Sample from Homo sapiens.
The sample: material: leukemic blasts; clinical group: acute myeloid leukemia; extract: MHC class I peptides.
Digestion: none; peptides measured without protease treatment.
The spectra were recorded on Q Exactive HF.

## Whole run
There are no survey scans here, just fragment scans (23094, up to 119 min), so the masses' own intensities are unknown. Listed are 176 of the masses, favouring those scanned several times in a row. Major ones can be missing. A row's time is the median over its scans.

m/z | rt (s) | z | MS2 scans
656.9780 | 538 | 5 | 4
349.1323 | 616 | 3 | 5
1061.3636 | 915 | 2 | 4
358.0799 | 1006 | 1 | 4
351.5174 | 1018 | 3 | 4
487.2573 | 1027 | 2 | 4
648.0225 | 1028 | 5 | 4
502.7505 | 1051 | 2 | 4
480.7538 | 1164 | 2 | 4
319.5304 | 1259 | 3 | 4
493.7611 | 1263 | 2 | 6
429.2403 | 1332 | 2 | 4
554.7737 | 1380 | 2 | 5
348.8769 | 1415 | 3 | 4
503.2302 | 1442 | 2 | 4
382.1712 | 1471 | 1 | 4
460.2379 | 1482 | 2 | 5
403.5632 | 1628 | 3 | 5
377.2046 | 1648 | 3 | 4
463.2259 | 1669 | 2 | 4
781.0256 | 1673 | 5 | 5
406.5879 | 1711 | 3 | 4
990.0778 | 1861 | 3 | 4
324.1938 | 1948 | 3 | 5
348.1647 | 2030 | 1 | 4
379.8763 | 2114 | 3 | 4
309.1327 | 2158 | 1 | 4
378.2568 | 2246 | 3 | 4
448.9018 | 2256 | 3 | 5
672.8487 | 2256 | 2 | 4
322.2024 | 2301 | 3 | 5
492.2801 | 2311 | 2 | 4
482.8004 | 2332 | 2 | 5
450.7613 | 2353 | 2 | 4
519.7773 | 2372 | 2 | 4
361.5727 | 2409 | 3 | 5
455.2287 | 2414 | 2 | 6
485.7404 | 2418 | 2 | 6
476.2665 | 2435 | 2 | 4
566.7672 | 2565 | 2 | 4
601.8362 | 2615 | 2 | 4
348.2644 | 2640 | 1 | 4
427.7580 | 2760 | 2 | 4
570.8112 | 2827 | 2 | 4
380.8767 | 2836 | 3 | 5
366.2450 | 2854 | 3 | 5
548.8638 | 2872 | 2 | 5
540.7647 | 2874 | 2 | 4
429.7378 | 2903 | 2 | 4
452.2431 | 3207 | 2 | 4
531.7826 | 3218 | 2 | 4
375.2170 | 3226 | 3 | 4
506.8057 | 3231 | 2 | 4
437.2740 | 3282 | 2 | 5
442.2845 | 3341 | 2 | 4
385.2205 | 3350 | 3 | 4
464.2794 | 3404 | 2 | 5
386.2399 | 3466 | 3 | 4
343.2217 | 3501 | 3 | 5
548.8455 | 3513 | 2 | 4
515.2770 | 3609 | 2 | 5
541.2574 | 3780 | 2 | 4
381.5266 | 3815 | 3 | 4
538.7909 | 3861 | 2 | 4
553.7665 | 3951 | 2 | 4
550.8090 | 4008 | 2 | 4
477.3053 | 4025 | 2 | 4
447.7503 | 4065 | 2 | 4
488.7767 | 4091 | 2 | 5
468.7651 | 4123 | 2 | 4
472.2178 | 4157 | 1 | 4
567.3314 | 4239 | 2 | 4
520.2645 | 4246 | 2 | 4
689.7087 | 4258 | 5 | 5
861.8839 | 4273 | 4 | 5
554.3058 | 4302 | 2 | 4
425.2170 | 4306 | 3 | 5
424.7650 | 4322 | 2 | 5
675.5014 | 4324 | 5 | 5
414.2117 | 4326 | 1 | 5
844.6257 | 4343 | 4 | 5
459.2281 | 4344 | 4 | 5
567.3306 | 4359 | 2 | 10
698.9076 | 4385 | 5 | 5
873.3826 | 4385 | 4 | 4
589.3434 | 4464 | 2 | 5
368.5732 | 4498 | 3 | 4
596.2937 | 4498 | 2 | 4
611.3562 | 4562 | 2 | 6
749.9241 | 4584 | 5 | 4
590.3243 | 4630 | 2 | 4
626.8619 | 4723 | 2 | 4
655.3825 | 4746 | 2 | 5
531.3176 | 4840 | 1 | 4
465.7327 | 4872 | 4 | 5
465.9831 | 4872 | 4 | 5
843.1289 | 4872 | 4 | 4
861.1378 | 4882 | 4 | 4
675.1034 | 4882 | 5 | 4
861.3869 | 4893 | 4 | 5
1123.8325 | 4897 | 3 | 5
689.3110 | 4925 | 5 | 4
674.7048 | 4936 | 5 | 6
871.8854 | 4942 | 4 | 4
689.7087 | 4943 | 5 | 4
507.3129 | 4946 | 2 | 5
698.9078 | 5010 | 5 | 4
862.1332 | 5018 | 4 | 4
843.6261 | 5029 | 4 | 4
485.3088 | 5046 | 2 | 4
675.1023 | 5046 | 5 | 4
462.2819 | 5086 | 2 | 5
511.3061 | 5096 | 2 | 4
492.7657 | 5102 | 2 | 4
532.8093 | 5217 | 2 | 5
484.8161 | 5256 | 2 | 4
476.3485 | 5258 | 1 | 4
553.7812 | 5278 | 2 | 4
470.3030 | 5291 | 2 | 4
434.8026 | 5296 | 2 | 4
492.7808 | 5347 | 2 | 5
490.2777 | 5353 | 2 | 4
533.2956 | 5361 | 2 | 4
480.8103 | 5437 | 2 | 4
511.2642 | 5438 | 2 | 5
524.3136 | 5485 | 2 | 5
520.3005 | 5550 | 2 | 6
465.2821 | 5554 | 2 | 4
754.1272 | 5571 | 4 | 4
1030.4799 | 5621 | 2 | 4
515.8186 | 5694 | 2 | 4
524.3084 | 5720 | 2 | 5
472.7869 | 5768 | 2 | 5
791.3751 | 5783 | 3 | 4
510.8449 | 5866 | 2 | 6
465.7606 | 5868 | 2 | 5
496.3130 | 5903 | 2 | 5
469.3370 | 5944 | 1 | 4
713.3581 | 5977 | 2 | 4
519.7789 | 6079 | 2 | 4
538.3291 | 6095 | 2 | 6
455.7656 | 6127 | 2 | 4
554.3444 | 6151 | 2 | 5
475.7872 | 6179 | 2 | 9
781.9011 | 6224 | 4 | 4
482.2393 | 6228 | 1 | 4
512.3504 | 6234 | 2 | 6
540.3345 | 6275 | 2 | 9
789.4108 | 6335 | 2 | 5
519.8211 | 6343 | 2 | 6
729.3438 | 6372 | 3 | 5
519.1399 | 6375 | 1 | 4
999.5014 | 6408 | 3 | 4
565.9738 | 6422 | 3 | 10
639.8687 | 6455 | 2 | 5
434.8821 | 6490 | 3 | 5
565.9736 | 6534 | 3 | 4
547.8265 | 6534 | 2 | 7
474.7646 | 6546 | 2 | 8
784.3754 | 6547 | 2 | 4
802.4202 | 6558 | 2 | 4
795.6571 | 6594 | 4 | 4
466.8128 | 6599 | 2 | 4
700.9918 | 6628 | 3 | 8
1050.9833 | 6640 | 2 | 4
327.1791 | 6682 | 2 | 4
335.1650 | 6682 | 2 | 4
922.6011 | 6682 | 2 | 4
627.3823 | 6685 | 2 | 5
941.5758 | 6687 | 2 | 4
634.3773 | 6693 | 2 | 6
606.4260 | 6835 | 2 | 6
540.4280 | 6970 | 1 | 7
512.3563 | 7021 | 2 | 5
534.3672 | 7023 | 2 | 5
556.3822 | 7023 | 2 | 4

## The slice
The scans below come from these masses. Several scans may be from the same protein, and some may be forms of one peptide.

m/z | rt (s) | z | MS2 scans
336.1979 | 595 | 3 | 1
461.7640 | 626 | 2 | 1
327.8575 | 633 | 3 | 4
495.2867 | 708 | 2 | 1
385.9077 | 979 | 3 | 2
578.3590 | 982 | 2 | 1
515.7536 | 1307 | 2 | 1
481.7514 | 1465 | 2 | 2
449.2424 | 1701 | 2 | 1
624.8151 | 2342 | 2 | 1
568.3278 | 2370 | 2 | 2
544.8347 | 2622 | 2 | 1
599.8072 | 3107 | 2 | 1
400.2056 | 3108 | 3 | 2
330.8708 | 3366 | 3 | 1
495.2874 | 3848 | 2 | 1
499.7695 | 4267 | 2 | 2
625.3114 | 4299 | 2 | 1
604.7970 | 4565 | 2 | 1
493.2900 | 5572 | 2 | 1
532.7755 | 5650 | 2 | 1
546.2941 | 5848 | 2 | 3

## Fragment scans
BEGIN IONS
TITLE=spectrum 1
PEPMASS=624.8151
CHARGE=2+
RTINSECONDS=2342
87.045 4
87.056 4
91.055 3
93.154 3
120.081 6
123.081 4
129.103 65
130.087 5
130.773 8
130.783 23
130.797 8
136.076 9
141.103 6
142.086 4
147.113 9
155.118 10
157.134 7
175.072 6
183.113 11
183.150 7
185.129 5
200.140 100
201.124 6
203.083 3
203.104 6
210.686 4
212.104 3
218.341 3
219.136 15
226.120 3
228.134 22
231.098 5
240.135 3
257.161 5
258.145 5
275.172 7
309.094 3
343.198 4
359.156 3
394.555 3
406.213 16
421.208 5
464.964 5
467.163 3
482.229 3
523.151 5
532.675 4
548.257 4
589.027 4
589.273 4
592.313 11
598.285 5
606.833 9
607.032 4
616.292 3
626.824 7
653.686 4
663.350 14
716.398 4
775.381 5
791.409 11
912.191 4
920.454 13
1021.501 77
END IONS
Interpreted peaks: y1 at 147.11, y2 at 275.17, y3 at 406.21, y5 at 592.31, y6 at 663.35, y7 at 791.41, y8 at 920.45, y9 at 1021.50, b2 at 228.13, y1-H2O at 129.10, y1-NH3 at 130.09, y2-H2O at 257.16, y2-NH3 at 258.15, a1 at 87.06, a2 at 200.14, internal TE-CO at 203.10, internal TE at 231.10, internal TEQ at 359.16
Suggested sequence: NITEQASVMQK
Estimated confidence: near certain
From: Deubiquitinating protein VCPIP1 (VCPIP1, Q96JH7)

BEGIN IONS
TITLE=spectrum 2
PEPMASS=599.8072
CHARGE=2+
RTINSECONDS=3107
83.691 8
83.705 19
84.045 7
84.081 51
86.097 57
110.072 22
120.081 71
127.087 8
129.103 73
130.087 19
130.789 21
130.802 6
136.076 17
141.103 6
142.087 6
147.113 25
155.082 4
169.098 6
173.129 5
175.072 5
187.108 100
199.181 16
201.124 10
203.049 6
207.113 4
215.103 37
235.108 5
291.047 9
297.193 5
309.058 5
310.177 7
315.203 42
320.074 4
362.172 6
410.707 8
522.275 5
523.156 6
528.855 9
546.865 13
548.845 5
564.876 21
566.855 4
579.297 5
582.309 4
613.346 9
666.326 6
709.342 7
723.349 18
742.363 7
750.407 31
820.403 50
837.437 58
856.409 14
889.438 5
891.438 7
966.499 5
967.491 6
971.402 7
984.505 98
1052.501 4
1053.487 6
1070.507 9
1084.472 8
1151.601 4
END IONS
Interpreted peaks: y1 at 147.11, y2 at 310.18, y4 at 613.35, y5 at 750.41, y6 at 837.44, y7 at 984.51, b2 at 215.10, b3 at 362.17, b6 at 742.36, b7 at 889.44, b8 at 1052.50, y1-H2O at 129.10, y1-NH3 at 130.09, y6-NH3 at 820.40, y6-NH3 2+ at 410.71, y7-H2O at 966.50, y7-NH3 at 967.49, a2 at 187.11, internal FS-CO at 207.11, internal FS at 235.11, imm(K-NH3) at 84.08, imm(H) at 110.07, imm(F) at 120.08, imm(Y) at 136.08
Suggested sequence: DVFSHRFYK
Estimated confidence: very likely
From: Ubiquitin carboxyl-terminal hydrolase 11 (USP11, P51784)

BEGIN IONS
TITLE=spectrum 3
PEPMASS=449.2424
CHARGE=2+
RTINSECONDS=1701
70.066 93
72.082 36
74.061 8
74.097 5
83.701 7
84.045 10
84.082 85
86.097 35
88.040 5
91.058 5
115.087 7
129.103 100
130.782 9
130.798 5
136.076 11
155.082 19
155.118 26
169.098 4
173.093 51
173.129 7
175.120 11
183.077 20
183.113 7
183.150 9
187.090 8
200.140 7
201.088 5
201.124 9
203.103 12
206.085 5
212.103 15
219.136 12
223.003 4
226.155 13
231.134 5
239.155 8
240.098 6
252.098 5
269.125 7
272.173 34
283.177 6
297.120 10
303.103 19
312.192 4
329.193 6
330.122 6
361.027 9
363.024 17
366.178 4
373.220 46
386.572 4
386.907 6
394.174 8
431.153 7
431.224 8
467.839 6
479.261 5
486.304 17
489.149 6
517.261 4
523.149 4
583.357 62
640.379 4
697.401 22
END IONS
Interpreted peaks: y1 at 175.12, y2 at 272.17, y3 at 373.22, y4 at 486.30, y5 at 583.36, y6 at 640.38, y7 at 697.40, b2 at 201.09, y5-H2O 2+ at 283.18, b2-H2O at 183.08, b3-H2O at 240.10, b4-H2O at 297.12, b5-H2O at 394.17, a2 at 173.09, internal GP at 155.08, internal GGP at 212.10, internal PLT at 312.19, imm(P) at 70.07, imm(T) at 74.06, imm(E-H2O) at 84.05, imm(L/I) at 86.10
Suggested sequence: EAGGPLTPR
Estimated confidence: near certain
From: ETS domain-containing transcription factor ERF (ERF, P50548)

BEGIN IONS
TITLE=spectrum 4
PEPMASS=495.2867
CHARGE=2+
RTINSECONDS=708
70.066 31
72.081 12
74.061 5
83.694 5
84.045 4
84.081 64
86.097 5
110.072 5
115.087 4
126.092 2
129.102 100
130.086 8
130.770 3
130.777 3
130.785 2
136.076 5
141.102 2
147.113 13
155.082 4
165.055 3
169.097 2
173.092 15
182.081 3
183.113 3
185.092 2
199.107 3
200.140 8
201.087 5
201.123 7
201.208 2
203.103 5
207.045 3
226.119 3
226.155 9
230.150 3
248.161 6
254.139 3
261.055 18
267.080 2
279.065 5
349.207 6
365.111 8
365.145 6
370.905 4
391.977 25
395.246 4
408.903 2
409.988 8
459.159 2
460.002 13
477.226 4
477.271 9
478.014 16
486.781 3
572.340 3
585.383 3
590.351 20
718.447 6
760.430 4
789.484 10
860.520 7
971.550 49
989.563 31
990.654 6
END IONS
Interpreted peaks: y1 at 147.11, y2 at 248.16, y3 at 349.21, y4 at 477.27, y5 at 590.35, y6 at 718.45, y7 at 789.48, y7 2+ at 395.25, y8 at 860.52, b2 at 201.09, y1-H2O at 129.10, y1-NH3 at 130.09, y2-H2O at 230.15, y5-H2O at 572.34, a2 at 173.09, precursor at 989.56, imm(T) at 74.06, imm(E-H2O) at 84.05, imm(K-NH3) at 84.08, imm(L/I) at 86.10
Suggested sequence: EAAKLQTTK
Estimated confidence: near certain
From: RNA-binding protein 28 (RBM28, Q9NW13)

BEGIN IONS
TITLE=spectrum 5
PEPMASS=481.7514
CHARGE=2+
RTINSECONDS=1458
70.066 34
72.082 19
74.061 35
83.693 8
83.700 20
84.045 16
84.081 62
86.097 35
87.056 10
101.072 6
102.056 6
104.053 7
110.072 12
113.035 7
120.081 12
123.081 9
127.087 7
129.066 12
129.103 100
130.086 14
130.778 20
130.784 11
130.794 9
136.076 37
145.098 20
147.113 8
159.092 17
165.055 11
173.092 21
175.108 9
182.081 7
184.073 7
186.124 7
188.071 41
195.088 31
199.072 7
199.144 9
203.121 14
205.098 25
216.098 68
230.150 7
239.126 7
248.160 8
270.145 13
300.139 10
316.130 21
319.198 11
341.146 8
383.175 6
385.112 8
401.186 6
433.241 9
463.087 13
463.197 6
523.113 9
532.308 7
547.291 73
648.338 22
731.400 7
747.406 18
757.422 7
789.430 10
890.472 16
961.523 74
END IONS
Interpreted peaks: y1 at 147.11, y2 at 248.16, y3 at 319.20, y5 at 547.29, y6 at 648.34, y7 at 747.41, b2 at 216.10, y1-H2O at 129.10, y1-NH3 at 130.09, y2-H2O at 230.15, b2-NH3 at 199.07, a1 at 74.06, internal PMA at 300.14, internal TPMA at 401.19, imm(P) at 70.07, imm(V) at 72.08, imm(K-NH3) at 84.08, imm(N) at 87.06, imm(M) at 104.05
Suggested sequence: TNVTPMATK
Estimated confidence: near certain
From: Kelch-like protein 12 (KLHL12, Q53G59)

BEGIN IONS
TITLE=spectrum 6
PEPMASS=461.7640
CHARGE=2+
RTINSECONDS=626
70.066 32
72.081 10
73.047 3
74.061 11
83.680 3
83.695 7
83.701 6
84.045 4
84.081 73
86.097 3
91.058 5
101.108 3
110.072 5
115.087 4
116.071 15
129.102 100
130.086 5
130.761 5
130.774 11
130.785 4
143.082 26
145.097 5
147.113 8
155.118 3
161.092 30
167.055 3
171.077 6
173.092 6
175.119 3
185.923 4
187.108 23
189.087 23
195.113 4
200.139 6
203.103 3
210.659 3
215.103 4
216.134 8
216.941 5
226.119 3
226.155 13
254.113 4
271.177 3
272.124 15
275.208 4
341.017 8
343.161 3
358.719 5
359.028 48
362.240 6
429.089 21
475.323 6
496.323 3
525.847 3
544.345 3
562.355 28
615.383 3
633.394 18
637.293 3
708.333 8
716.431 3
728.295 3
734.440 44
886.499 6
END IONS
Interpreted peaks: y1 at 147.11, y2 at 275.21, y3 at 362.24, y4 at 475.32, y5 at 562.36, y6 at 633.39, y7 at 734.44, b2 at 189.09, y1-H2O at 129.10, y1-NH3 at 130.09, y5-H2O at 544.35, y6-H2O at 615.38, y7-H2O at 716.43, y7-H2O 2+ at 358.72, b2-H2O at 171.08, b3-H2O at 272.12, b4-H2O at 343.16, a2 at 161.09, imm(T) at 74.06, imm(K-NH3) at 84.08, imm(L/I) at 86.10, imm(K) at 101.11
Suggested sequence: STTASLSKK
Estimated confidence: near certain
From: Exopolyphosphatase PRUNE1 (PRUNE1, Q86TP1)

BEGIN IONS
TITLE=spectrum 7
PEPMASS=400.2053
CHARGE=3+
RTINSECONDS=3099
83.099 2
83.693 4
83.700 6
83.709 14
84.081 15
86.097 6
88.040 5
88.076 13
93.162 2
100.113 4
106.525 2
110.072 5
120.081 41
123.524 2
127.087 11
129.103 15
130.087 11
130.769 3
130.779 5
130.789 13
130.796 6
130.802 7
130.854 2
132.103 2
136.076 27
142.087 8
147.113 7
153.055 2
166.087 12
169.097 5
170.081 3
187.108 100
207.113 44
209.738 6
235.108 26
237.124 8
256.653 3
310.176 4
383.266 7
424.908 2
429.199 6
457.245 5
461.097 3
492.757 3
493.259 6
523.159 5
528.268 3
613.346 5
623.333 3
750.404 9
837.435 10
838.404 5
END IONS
Same neutral mass as scan 2, in a different charge state and at about the same time. Recurring here: that scan's y1, y2, y4, y5 and y6.
Interpreted peaks: y1 at 147.11, y2 at 310.18, y3 at 457.25, y4 at 613.35, y5 at 750.40, y6 at 837.44, y7 2+ at 492.76, y1-H2O at 129.10, y1-NH3 at 130.09, a1 at 88.04, a2 at 187.11, internal FS-CO at 207.11, internal FS at 235.11, internal FSHR at 528.27, imm(K-NH3) at 84.08, imm(H) at 110.07, imm(F) at 120.08, imm(Y) at 136.08
Suggested sequence: DVFSHRFYK
Estimated confidence: near certain
From: Ubiquitin carboxyl-terminal hydrolase 11 (USP11, P51784)

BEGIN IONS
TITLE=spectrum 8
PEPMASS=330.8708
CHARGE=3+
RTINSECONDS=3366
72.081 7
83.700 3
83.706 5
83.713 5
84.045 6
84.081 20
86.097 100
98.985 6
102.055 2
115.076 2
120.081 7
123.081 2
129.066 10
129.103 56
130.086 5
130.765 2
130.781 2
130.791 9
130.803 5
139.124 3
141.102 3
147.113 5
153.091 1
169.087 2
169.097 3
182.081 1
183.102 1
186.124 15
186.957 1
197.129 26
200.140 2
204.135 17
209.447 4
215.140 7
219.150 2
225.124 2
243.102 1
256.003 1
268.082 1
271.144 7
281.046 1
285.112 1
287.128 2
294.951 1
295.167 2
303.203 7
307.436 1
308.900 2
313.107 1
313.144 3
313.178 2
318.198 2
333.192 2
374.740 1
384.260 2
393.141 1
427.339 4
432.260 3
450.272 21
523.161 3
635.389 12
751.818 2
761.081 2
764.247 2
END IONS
Interpreted peaks: y1 at 147.11, y2 at 204.14, y3 at 303.20, y4 at 450.27, y6 at 635.39, y6 2+ at 318.20, y7 2+ at 374.74, y1-H2O at 129.10, y1-NH3 at 130.09, y2-H2O at 186.12, y4-H2O at 432.26, b2-H2O at 225.12, a1 at 102.06, a2 at 215.14, internal GKF at 333.19, imm(V) at 72.08, imm(E-H2O) at 84.05, imm(K-NH3) at 84.08, imm(L/I) at 86.10, imm(F) at 120.08
Suggested sequence: EILGKFVGK
Estimated confidence: near certain
From: Small subunit processome component 20 homolog (UTP20, O75691)

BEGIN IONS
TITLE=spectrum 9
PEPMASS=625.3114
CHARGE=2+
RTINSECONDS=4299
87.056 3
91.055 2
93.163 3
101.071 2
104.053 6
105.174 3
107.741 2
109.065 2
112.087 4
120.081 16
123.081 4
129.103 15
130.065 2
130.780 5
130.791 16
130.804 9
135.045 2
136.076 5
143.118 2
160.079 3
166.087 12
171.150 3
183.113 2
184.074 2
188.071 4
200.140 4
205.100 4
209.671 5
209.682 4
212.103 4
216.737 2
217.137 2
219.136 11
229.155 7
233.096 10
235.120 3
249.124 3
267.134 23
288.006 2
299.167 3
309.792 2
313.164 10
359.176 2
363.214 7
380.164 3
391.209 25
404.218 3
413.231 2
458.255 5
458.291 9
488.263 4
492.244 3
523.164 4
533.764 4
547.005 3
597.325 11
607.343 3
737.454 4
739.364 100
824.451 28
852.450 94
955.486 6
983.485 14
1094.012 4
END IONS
Interpreted peaks: y1 at 166.09, y2 at 267.13, b3 at 391.21, b4 at 488.26, b5 2+ at 313.16, b6 at 739.36, b7 at 852.45, b8 at 983.49, b8 2+ at 492.24, y2-H2O at 249.12, y3-H2O at 380.16, b9-H2O 2+ at 533.76, a3 at 363.21, a7 at 824.45, internal MT-CO at 205.10, internal MT at 233.10, internal PH at 235.12, internal NLM at 359.18, imm(N) at 87.06, imm(M) at 104.05, imm(R-NH3) at 112.09, imm(F) at 120.08, imm(Y) at 136.08
Suggested sequence: RAYPHNLMTF
Estimated confidence: near certain
From: Translocating chain-associated membrane protein 1 (TRAM1, Q15629)

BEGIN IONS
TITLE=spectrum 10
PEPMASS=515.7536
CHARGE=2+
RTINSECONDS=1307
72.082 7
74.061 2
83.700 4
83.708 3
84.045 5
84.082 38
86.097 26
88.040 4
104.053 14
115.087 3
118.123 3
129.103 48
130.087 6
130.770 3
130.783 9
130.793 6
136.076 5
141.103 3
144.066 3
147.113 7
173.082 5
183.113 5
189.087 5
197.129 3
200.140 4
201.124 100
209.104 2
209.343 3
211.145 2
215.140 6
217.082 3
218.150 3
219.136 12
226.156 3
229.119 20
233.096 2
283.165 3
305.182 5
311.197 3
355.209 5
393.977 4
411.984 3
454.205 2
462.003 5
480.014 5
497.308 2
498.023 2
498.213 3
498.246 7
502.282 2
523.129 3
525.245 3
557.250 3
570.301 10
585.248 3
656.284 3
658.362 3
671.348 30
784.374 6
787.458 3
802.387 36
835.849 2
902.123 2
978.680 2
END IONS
Interpreted peaks: y1 at 147.11, y2 at 218.15, y3 at 355.21, y5 at 570.30, y6 at 671.35, y7 at 802.39, b2 at 229.12, y1-H2O at 129.10, y1-NH3 at 130.09, y2-H2O at 200.14, y7-H2O at 784.37, a1 at 88.04, a2 at 201.12, internal HA at 209.10, internal MT at 233.10, internal TNTH at 454.21, imm(T) at 74.06, imm(K-NH3) at 84.08, imm(L/I) at 86.10, imm(M) at 104.05
Suggested sequence: DIMTNTHAK
Estimated confidence: near certain
From: Kelch-like protein 12 (KLHL12, Q53G59)

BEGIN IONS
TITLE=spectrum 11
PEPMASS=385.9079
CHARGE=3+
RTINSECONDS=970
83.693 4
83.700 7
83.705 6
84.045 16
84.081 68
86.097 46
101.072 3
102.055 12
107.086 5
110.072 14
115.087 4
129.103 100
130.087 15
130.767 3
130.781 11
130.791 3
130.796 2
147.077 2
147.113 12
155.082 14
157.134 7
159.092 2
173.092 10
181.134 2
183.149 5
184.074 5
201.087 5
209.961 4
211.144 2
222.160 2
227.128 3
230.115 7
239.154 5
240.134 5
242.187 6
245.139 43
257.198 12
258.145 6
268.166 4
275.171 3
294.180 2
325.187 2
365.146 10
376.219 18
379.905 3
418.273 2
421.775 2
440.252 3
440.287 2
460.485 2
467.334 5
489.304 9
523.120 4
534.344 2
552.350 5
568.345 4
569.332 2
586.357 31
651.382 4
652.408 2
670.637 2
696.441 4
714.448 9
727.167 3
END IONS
Interpreted peaks: y1 at 147.11, y2 at 275.17, y3 at 376.22, y4 at 489.30, y5 at 586.36, y6 at 714.45, y7 2+ at 421.78, b2 at 201.09, y1-H2O at 129.10, y1-NH3 at 130.09, y2-NH3 at 258.15, y5-H2O at 568.35, y5-NH3 at 569.33, y6-H2O at 696.44, b5-H2O at 552.35, a1 at 102.06, a2 at 173.09, precursor-H2O 3+ at 379.91, internal PLTQ at 440.25, internal KPLT at 440.29, internal IKKP at 467.33, imm(E-H2O) at 84.05, imm(K-NH3) at 84.08, imm(L/I) at 86.10, imm(Q) at 101.07
Suggested sequence: EAIKKPLTQK
Estimated confidence: near certain
From: SWI/SNF-related matrix-associated actin-dependent regulator of chromatin subfamily D member 2 (SMARCD2, Q92925)

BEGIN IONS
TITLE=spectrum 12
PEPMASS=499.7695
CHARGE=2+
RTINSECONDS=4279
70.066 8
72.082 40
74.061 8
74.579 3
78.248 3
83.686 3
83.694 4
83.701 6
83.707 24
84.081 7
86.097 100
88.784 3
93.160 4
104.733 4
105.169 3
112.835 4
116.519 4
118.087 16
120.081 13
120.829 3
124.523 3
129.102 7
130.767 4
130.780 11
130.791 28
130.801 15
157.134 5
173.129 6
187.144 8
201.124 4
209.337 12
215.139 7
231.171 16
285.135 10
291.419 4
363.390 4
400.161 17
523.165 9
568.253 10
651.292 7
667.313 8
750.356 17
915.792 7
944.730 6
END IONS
Interpreted peaks: y1 at 118.09, y2 at 231.17, b2 at 285.14, b3 at 400.16, b5 at 568.25, b7-H2O at 750.36, internal VT-CO at 173.13, internal TL-CO at 187.14, internal VT at 201.12, internal TL at 215.14, imm(P) at 70.07, imm(V) at 72.08, imm(T) at 74.06, imm(L/I) at 86.10, imm(F) at 120.08
Suggested sequence: FHDPAVTLV
Estimated confidence: near certain
From: Pantetheinase (VNN1, O95497)

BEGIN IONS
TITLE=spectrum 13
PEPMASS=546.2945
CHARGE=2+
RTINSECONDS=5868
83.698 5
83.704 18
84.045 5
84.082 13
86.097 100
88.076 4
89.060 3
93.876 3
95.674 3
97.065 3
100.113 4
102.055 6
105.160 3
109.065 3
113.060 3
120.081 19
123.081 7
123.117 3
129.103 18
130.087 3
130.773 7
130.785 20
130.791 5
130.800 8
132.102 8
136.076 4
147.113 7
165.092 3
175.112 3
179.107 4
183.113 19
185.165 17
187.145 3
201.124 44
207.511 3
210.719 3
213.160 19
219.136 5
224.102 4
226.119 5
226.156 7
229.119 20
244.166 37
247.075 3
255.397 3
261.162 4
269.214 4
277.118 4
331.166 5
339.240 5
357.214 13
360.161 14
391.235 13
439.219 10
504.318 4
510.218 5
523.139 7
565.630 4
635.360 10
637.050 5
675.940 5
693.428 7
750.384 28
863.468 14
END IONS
Interpreted peaks: y1 at 147.11, y2 at 244.17, y3 at 391.24, y4 at 504.32, y5 at 635.36, y6 at 750.38, y7 at 863.47, b2 at 229.12, y1-H2O at 129.10, y1-NH3 at 130.09, y2-H2O at 226.16, b4-H2O at 439.22, a1 at 102.06, a2 at 201.12, internal VL-CO at 185.17, internal VL at 213.16, internal DM at 247.08, internal LF at 261.16, internal LDM at 360.16, imm(E-H2O) at 84.05, imm(K-NH3) at 84.08, imm(L/I) at 86.10, imm(F) at 120.08
Suggested sequence: EVLDMLFPK
Estimated confidence: near certain
From: RUS family member 1 (RUSF1, Q96GQ5)

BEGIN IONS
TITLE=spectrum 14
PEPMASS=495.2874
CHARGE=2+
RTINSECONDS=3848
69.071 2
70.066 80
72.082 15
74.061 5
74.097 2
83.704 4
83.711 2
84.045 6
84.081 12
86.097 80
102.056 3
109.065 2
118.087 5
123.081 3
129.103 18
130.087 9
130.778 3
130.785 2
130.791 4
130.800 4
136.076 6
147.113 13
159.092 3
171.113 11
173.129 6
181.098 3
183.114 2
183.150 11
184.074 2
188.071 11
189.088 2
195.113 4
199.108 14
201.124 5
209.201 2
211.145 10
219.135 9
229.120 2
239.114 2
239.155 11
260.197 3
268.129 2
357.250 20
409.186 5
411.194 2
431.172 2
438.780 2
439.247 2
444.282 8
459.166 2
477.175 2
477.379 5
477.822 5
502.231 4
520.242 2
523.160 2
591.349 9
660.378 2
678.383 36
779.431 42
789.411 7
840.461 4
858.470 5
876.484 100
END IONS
Interpreted peaks: y1 at 147.11, y2 at 260.20, y3 at 357.25, y4 at 444.28, y5 at 591.35, y6 at 678.38, y7 at 779.43, y8 at 876.48, b2 at 211.15, y1-H2O at 129.10, y1-NH3 at 130.09, y6-H2O at 660.38, y8-H2O at 858.47, a2 at 183.15, internal PT-CO at 171.11, internal PT-H2O at 181.10, internal TS at 189.09, internal PT at 199.11, internal PTSFS at 520.24, imm(P) at 70.07, imm(T) at 74.06, imm(K-NH3) at 84.08, imm(L/I) at 86.10
Suggested sequence: IPTSFSPLK
Estimated confidence: near certain
From: Protein NipSnap homolog 3A (NIPSNAP3A, Q9UFN0)

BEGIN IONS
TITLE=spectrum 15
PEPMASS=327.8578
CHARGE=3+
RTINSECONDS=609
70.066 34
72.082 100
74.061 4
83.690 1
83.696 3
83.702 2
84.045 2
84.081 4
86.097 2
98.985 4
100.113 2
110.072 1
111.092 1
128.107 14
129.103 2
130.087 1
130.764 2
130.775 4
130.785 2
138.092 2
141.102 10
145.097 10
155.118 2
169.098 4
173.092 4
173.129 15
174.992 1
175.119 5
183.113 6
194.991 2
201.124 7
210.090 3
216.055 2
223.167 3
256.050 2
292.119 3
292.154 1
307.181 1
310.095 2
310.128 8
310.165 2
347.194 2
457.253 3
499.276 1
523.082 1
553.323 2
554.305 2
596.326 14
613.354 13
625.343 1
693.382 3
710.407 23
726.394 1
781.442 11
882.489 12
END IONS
Interpreted peaks: y1 at 175.12, y5 at 613.35, y5 2+ at 307.18, y6 at 710.41, y7 at 781.44, y8 at 882.49, b2 at 201.12, y4-NH3 at 499.28, y5-NH3 at 596.33, y6-NH3 at 693.38, y6-NH3 2+ at 347.19, b2-H2O at 183.11, a2 at 173.13, internal AP-CO at 141.10, internal TA-CO at 145.10, internal AP at 169.10, internal TA at 173.09, imm(P) at 70.07, imm(V) at 72.08, imm(T) at 74.06
Suggested sequence: VTAPPARNR
Estimated confidence: near certain
From: CGG triplet repeat-binding protein 1 (CGGBP1, Q9UFW8)

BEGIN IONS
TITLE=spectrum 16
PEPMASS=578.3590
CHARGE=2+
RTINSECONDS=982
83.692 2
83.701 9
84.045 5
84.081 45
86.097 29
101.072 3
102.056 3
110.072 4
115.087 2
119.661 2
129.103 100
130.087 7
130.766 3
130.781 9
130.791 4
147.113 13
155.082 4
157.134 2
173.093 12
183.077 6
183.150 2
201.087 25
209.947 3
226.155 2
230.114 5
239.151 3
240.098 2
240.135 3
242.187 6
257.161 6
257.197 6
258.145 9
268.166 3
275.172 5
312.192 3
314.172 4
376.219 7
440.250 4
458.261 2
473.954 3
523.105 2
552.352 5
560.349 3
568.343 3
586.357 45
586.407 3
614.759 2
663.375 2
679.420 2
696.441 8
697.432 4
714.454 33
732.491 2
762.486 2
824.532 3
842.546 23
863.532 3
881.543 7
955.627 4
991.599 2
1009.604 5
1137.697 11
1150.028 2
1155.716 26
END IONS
The same neutral mass as scan 11, at another charge and at about the same time. Shared peaks include that scan's b2, y1, y2, y3, y5 and y6.
Interpreted peaks: y1 at 147.11, y2 at 275.17, y3 at 376.22, y5 at 586.36, y6 at 714.45, y7 at 842.55, y8 at 955.63, b2 at 201.09, b3 at 314.17, b8 at 881.54, b9 at 1009.60, y1-H2O at 129.10, y1-NH3 at 130.09, y2-H2O at 257.16, y2-NH3 at 258.15, y5-H2O at 568.34, y6-H2O at 696.44, y6-NH3 at 697.43, y7-H2O at 824.53, b2-H2O at 183.08, b5-H2O at 552.35, b7-H2O at 762.49, b8-H2O at 863.53, b9-H2O at 991.60, a1 at 102.06, a2 at 173.09, precursor at 1155.72, internal KP at 226.16, internal TQ at 230.11, internal IK at 242.19, internal KK at 257.20, internal PLT at 312.19, internal PLTQ at 440.25, imm(E-H2O) at 84.05, imm(K-NH3) at 84.08, imm(L/I) at 86.10, imm(Q) at 101.07
Suggested sequence: EAIKKPLTQK
Estimated confidence: near certain
From: SWI/SNF-related matrix-associated actin-dependent regulator of chromatin subfamily D member 2 (SMARCD2, Q92925)

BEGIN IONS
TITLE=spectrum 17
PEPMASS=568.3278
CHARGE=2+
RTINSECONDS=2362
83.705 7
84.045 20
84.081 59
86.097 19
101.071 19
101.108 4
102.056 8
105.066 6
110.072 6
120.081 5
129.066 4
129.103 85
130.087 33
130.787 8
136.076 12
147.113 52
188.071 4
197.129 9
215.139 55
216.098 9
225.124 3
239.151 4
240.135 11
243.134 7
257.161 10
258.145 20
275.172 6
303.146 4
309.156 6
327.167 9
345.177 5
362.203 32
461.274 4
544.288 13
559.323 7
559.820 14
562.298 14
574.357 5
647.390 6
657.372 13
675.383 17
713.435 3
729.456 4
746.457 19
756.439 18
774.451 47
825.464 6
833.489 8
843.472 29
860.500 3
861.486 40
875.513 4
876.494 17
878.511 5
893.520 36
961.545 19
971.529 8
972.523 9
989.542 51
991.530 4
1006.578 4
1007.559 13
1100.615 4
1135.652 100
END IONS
Interpreted peaks: y1 at 147.11, y2 at 275.17, y3 at 362.20, y4 at 461.27, y5 at 574.36, y7 at 893.52, b2 at 243.13, b4 at 562.30, b5 at 675.38, b6 at 774.45, b7 at 861.49, b8 at 989.54, y1-H2O at 129.10, y1-NH3 at 130.09, y2-H2O at 257.16, y2-NH3 at 258.15, y3-NH3 at 345.18, y6-NH3 at 713.44, y7-H2O at 875.51, y7-NH3 at 876.49, b2-H2O at 225.12, b4-H2O at 544.29, b5-H2O at 657.37, b6-H2O at 756.44, b7-H2O at 843.47, b8-H2O at 971.53, b8-NH3 at 972.52, a1 at 102.06, a2 at 215.14, a5 at 647.39, a6 at 746.46, a7 at 833.49, a8 at 961.55, precursor-H2O 2+ at 559.32, precursor-NH3 2+ at 559.82, precursor at 1135.65, internal SQ at 216.10, imm(E-H2O) at 84.05, imm(K-NH3) at 84.08, imm(L/I) at 86.10, imm(Q) at 101.07, imm(K) at 101.11, imm(Y) at 136.08
Suggested sequence: EIYRIVSQK
Estimated confidence: near certain
From: Ras-related protein Rab-11B (RAB11B, Q15907) (or a close relative)

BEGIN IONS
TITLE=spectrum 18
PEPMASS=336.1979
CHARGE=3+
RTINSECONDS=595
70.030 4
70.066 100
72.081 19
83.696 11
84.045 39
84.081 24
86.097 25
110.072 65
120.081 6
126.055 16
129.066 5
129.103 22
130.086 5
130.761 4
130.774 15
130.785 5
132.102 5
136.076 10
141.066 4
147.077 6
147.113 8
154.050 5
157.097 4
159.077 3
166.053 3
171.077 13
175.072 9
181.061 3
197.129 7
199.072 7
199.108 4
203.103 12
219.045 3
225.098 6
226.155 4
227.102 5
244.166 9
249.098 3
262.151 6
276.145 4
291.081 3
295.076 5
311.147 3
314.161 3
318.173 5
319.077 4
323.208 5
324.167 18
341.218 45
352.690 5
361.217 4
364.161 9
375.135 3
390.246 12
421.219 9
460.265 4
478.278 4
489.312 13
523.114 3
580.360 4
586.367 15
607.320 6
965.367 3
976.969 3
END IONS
Interpreted peaks: y1 at 147.11, y3 at 390.25, y4 at 489.31, y5 at 586.37, b2 at 225.10, b3 at 324.17, b4 at 421.22, b7 2+ at 352.69, y1-H2O at 129.10, y1-NH3 at 130.09, imm(P) at 70.07, imm(V) at 72.08, imm(K-NH3) at 84.08, imm(H) at 110.07
Suggested sequence: HSVPPVSRK
Estimated confidence: near certain
From: MAX gene-associated protein (MGA, Q8IWI9)

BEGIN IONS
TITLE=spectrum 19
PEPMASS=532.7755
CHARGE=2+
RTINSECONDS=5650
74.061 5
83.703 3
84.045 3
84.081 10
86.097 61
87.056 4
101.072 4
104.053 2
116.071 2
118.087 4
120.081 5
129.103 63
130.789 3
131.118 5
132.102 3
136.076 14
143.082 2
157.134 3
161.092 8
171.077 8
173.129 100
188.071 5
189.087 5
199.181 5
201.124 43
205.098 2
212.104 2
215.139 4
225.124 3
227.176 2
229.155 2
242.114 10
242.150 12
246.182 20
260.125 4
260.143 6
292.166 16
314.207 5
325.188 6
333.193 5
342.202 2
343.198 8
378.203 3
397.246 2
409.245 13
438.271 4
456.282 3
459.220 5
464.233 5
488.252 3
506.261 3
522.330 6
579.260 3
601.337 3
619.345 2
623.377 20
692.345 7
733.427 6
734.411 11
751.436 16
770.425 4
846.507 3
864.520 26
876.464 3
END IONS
Interpreted peaks: y1 at 205.10, y2 at 333.19, y3 at 464.23, y4 at 579.26, y5 at 692.35, y7 at 876.46, b2 at 189.09, b3 at 260.13, b2-H2O at 171.08, b3-H2O at 242.11, a1 at 74.06, a2 at 161.09, internal ILD at 342.20, internal LDMK at 488.25, imm(K-NH3) at 84.08, imm(L/I) at 86.10, imm(M) at 104.05
Suggested sequence: TSAILDMKW
Estimated confidence: near certain
From: Diphthine methyltransferase (DPH7, Q9BTV6)

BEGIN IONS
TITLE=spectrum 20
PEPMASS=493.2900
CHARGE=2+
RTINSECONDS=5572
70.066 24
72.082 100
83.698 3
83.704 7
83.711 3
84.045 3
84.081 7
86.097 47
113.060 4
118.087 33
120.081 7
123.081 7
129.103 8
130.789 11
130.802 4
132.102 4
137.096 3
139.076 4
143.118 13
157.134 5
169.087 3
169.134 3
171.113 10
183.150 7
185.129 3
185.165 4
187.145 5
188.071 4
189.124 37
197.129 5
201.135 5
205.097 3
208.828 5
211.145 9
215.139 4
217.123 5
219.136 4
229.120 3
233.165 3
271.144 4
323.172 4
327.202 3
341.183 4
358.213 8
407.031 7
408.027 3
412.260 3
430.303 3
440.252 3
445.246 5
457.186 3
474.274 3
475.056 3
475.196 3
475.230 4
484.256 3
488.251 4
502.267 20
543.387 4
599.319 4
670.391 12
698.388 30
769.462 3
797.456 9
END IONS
Interpreted peaks: y1 at 118.09, y2 at 189.12, b2 at 211.15, b3 at 358.21, b4 at 445.25, b5 at 502.27, b6 at 599.32, b7 at 698.39, b8 at 797.46, y2-H2O at 171.11, b5-H2O at 484.26, a2 at 183.15, a5 at 474.27, a7 at 670.39, a8 at 769.46, internal PV-CO at 169.13, internal PV at 197.13, internal SGPV at 341.18, imm(P) at 70.07, imm(V) at 72.08, imm(L/I) at 86.10, imm(F) at 120.08
Suggested sequence: PLFSGPVVAV
Estimated confidence: near certain
From: MAX gene-associated protein (MGA, Q8IWI9)

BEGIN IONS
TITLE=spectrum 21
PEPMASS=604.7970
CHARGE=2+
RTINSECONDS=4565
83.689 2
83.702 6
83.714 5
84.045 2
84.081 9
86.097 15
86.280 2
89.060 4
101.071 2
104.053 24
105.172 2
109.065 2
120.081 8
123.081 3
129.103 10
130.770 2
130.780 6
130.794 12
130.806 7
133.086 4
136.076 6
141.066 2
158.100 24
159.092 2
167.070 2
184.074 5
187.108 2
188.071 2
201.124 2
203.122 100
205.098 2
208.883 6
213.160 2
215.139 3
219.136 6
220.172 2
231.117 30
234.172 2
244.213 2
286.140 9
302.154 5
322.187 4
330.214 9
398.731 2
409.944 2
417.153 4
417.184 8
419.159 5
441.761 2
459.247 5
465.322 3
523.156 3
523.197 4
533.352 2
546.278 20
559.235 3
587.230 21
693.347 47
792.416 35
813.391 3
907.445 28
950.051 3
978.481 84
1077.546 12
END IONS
Interpreted peaks: y2 at 322.19, y3 at 459.25, y4 at 546.28, y5 at 693.35, y6 at 792.42, y7 at 907.45, y8 at 978.48, y9 at 1077.55, b2 at 231.12, b3 at 302.15, b4 at 417.18, a2 at 203.12, internal VAD at 286.14, imm(M) at 104.05, imm(F) at 120.08
Suggested sequence: MVADVFSHRF
Estimated confidence: near certain
From: Ubiquitin carboxyl-terminal hydrolase 11 (USP11, P51784)

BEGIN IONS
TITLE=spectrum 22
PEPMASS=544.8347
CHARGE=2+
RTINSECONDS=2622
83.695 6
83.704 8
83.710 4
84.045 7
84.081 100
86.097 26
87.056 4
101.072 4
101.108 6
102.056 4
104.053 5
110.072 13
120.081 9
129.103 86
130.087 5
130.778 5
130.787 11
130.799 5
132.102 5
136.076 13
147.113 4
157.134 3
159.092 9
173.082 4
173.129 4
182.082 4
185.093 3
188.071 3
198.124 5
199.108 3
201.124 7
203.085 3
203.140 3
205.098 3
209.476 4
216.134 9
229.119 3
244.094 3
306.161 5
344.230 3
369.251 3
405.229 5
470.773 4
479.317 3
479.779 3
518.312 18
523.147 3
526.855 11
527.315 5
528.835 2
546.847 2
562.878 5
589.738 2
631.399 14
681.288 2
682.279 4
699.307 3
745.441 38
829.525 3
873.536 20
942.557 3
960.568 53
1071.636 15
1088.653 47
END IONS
Interpreted peaks: y2 at 306.16, y3 at 405.23, y4 at 518.31, y5 at 631.40, y6 at 745.44, y7 at 873.54, y8 at 960.57, b2 at 216.13, b3 at 344.23, y8-H2O at 942.56, b2-H2O at 198.12, b2-NH3 at 199.11, a1 at 101.11, imm(K-NH3) at 84.08, imm(L/I) at 86.10, imm(N) at 87.06, imm(M) at 104.05
Suggested sequence: KSKNILVRM
Estimated confidence: near certain
From: Large ribosomal subunit protein bL33m (MRPL33, O75394)

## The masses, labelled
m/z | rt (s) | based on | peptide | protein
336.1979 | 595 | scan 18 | HSVPPVSRK | MGA
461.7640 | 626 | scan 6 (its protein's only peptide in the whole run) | STTASLSKK | PRUNE1 (rests on one peptide)
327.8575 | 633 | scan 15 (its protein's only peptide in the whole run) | VTAPPARNR | CGGBP1 (rests on one peptide)
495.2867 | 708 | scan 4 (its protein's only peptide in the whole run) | EAAKLQTTK | RBM28 (rests on one peptide)
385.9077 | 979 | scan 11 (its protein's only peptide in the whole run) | EAIKKPLTQK | SMARCD2 (rests on one peptide)
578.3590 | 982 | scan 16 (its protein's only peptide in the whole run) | EAIKKPLTQK | SMARCD2 (rests on one peptide)
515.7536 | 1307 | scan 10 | DIMTNTHAK | KLHL12
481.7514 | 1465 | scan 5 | TNVTPMATK | KLHL12
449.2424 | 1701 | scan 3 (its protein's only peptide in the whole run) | EAGGPLTPR | ERF (rests on one peptide)
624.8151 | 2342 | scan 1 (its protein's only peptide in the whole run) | NITEQASVMQK | VCPIP1 (rests on one peptide)
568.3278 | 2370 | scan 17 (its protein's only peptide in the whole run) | EIYRIVSQK | RAB11B (or a close relative) (rests on one peptide)
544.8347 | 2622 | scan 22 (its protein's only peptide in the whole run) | KSKNILVRM | MRPL33 (rests on one peptide)
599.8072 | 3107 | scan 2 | DVFSHRFYK | USP11
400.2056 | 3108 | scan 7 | DVFSHRFYK | USP11
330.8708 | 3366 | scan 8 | EILGKFVGK | UTP20
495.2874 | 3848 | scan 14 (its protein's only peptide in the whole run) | IPTSFSPLK | NIPSNAP3A (rests on one peptide)
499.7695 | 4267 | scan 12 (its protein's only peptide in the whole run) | FHDPAVTLV | VNN1 (rests on one peptide)
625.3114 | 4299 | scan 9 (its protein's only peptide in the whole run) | RAYPHNLMTF | TRAM1 (rests on one peptide)
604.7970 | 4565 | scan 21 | MVADVFSHRF | USP11
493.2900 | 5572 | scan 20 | PLFSGPVVAV | MGA
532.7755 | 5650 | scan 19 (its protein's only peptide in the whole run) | TSAILDMKW | DPH7 (rests on one peptide)
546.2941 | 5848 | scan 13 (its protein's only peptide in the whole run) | EVLDMLFPK | RUSF1 (rests on one peptide)

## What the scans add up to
- Scans 2, 7 and 21: 2 peptides of Ubiquitin carboxyl-terminal hydrolase 11 (USP11, P51784). These scans cover residues 541-552 of its 963 residues.
- Scans 5 and 10: 2 peptides of Kelch-like protein 12 (KLHL12, Q53G59). These scans cover residues 9-17 and 454-462 of its 568 residues.
- Scans 18 and 20: 2 peptides of MAX gene-associated protein (MGA, Q8IWI9). These scans cover residues 889-897 and 2610-2619 of its 3065 residues.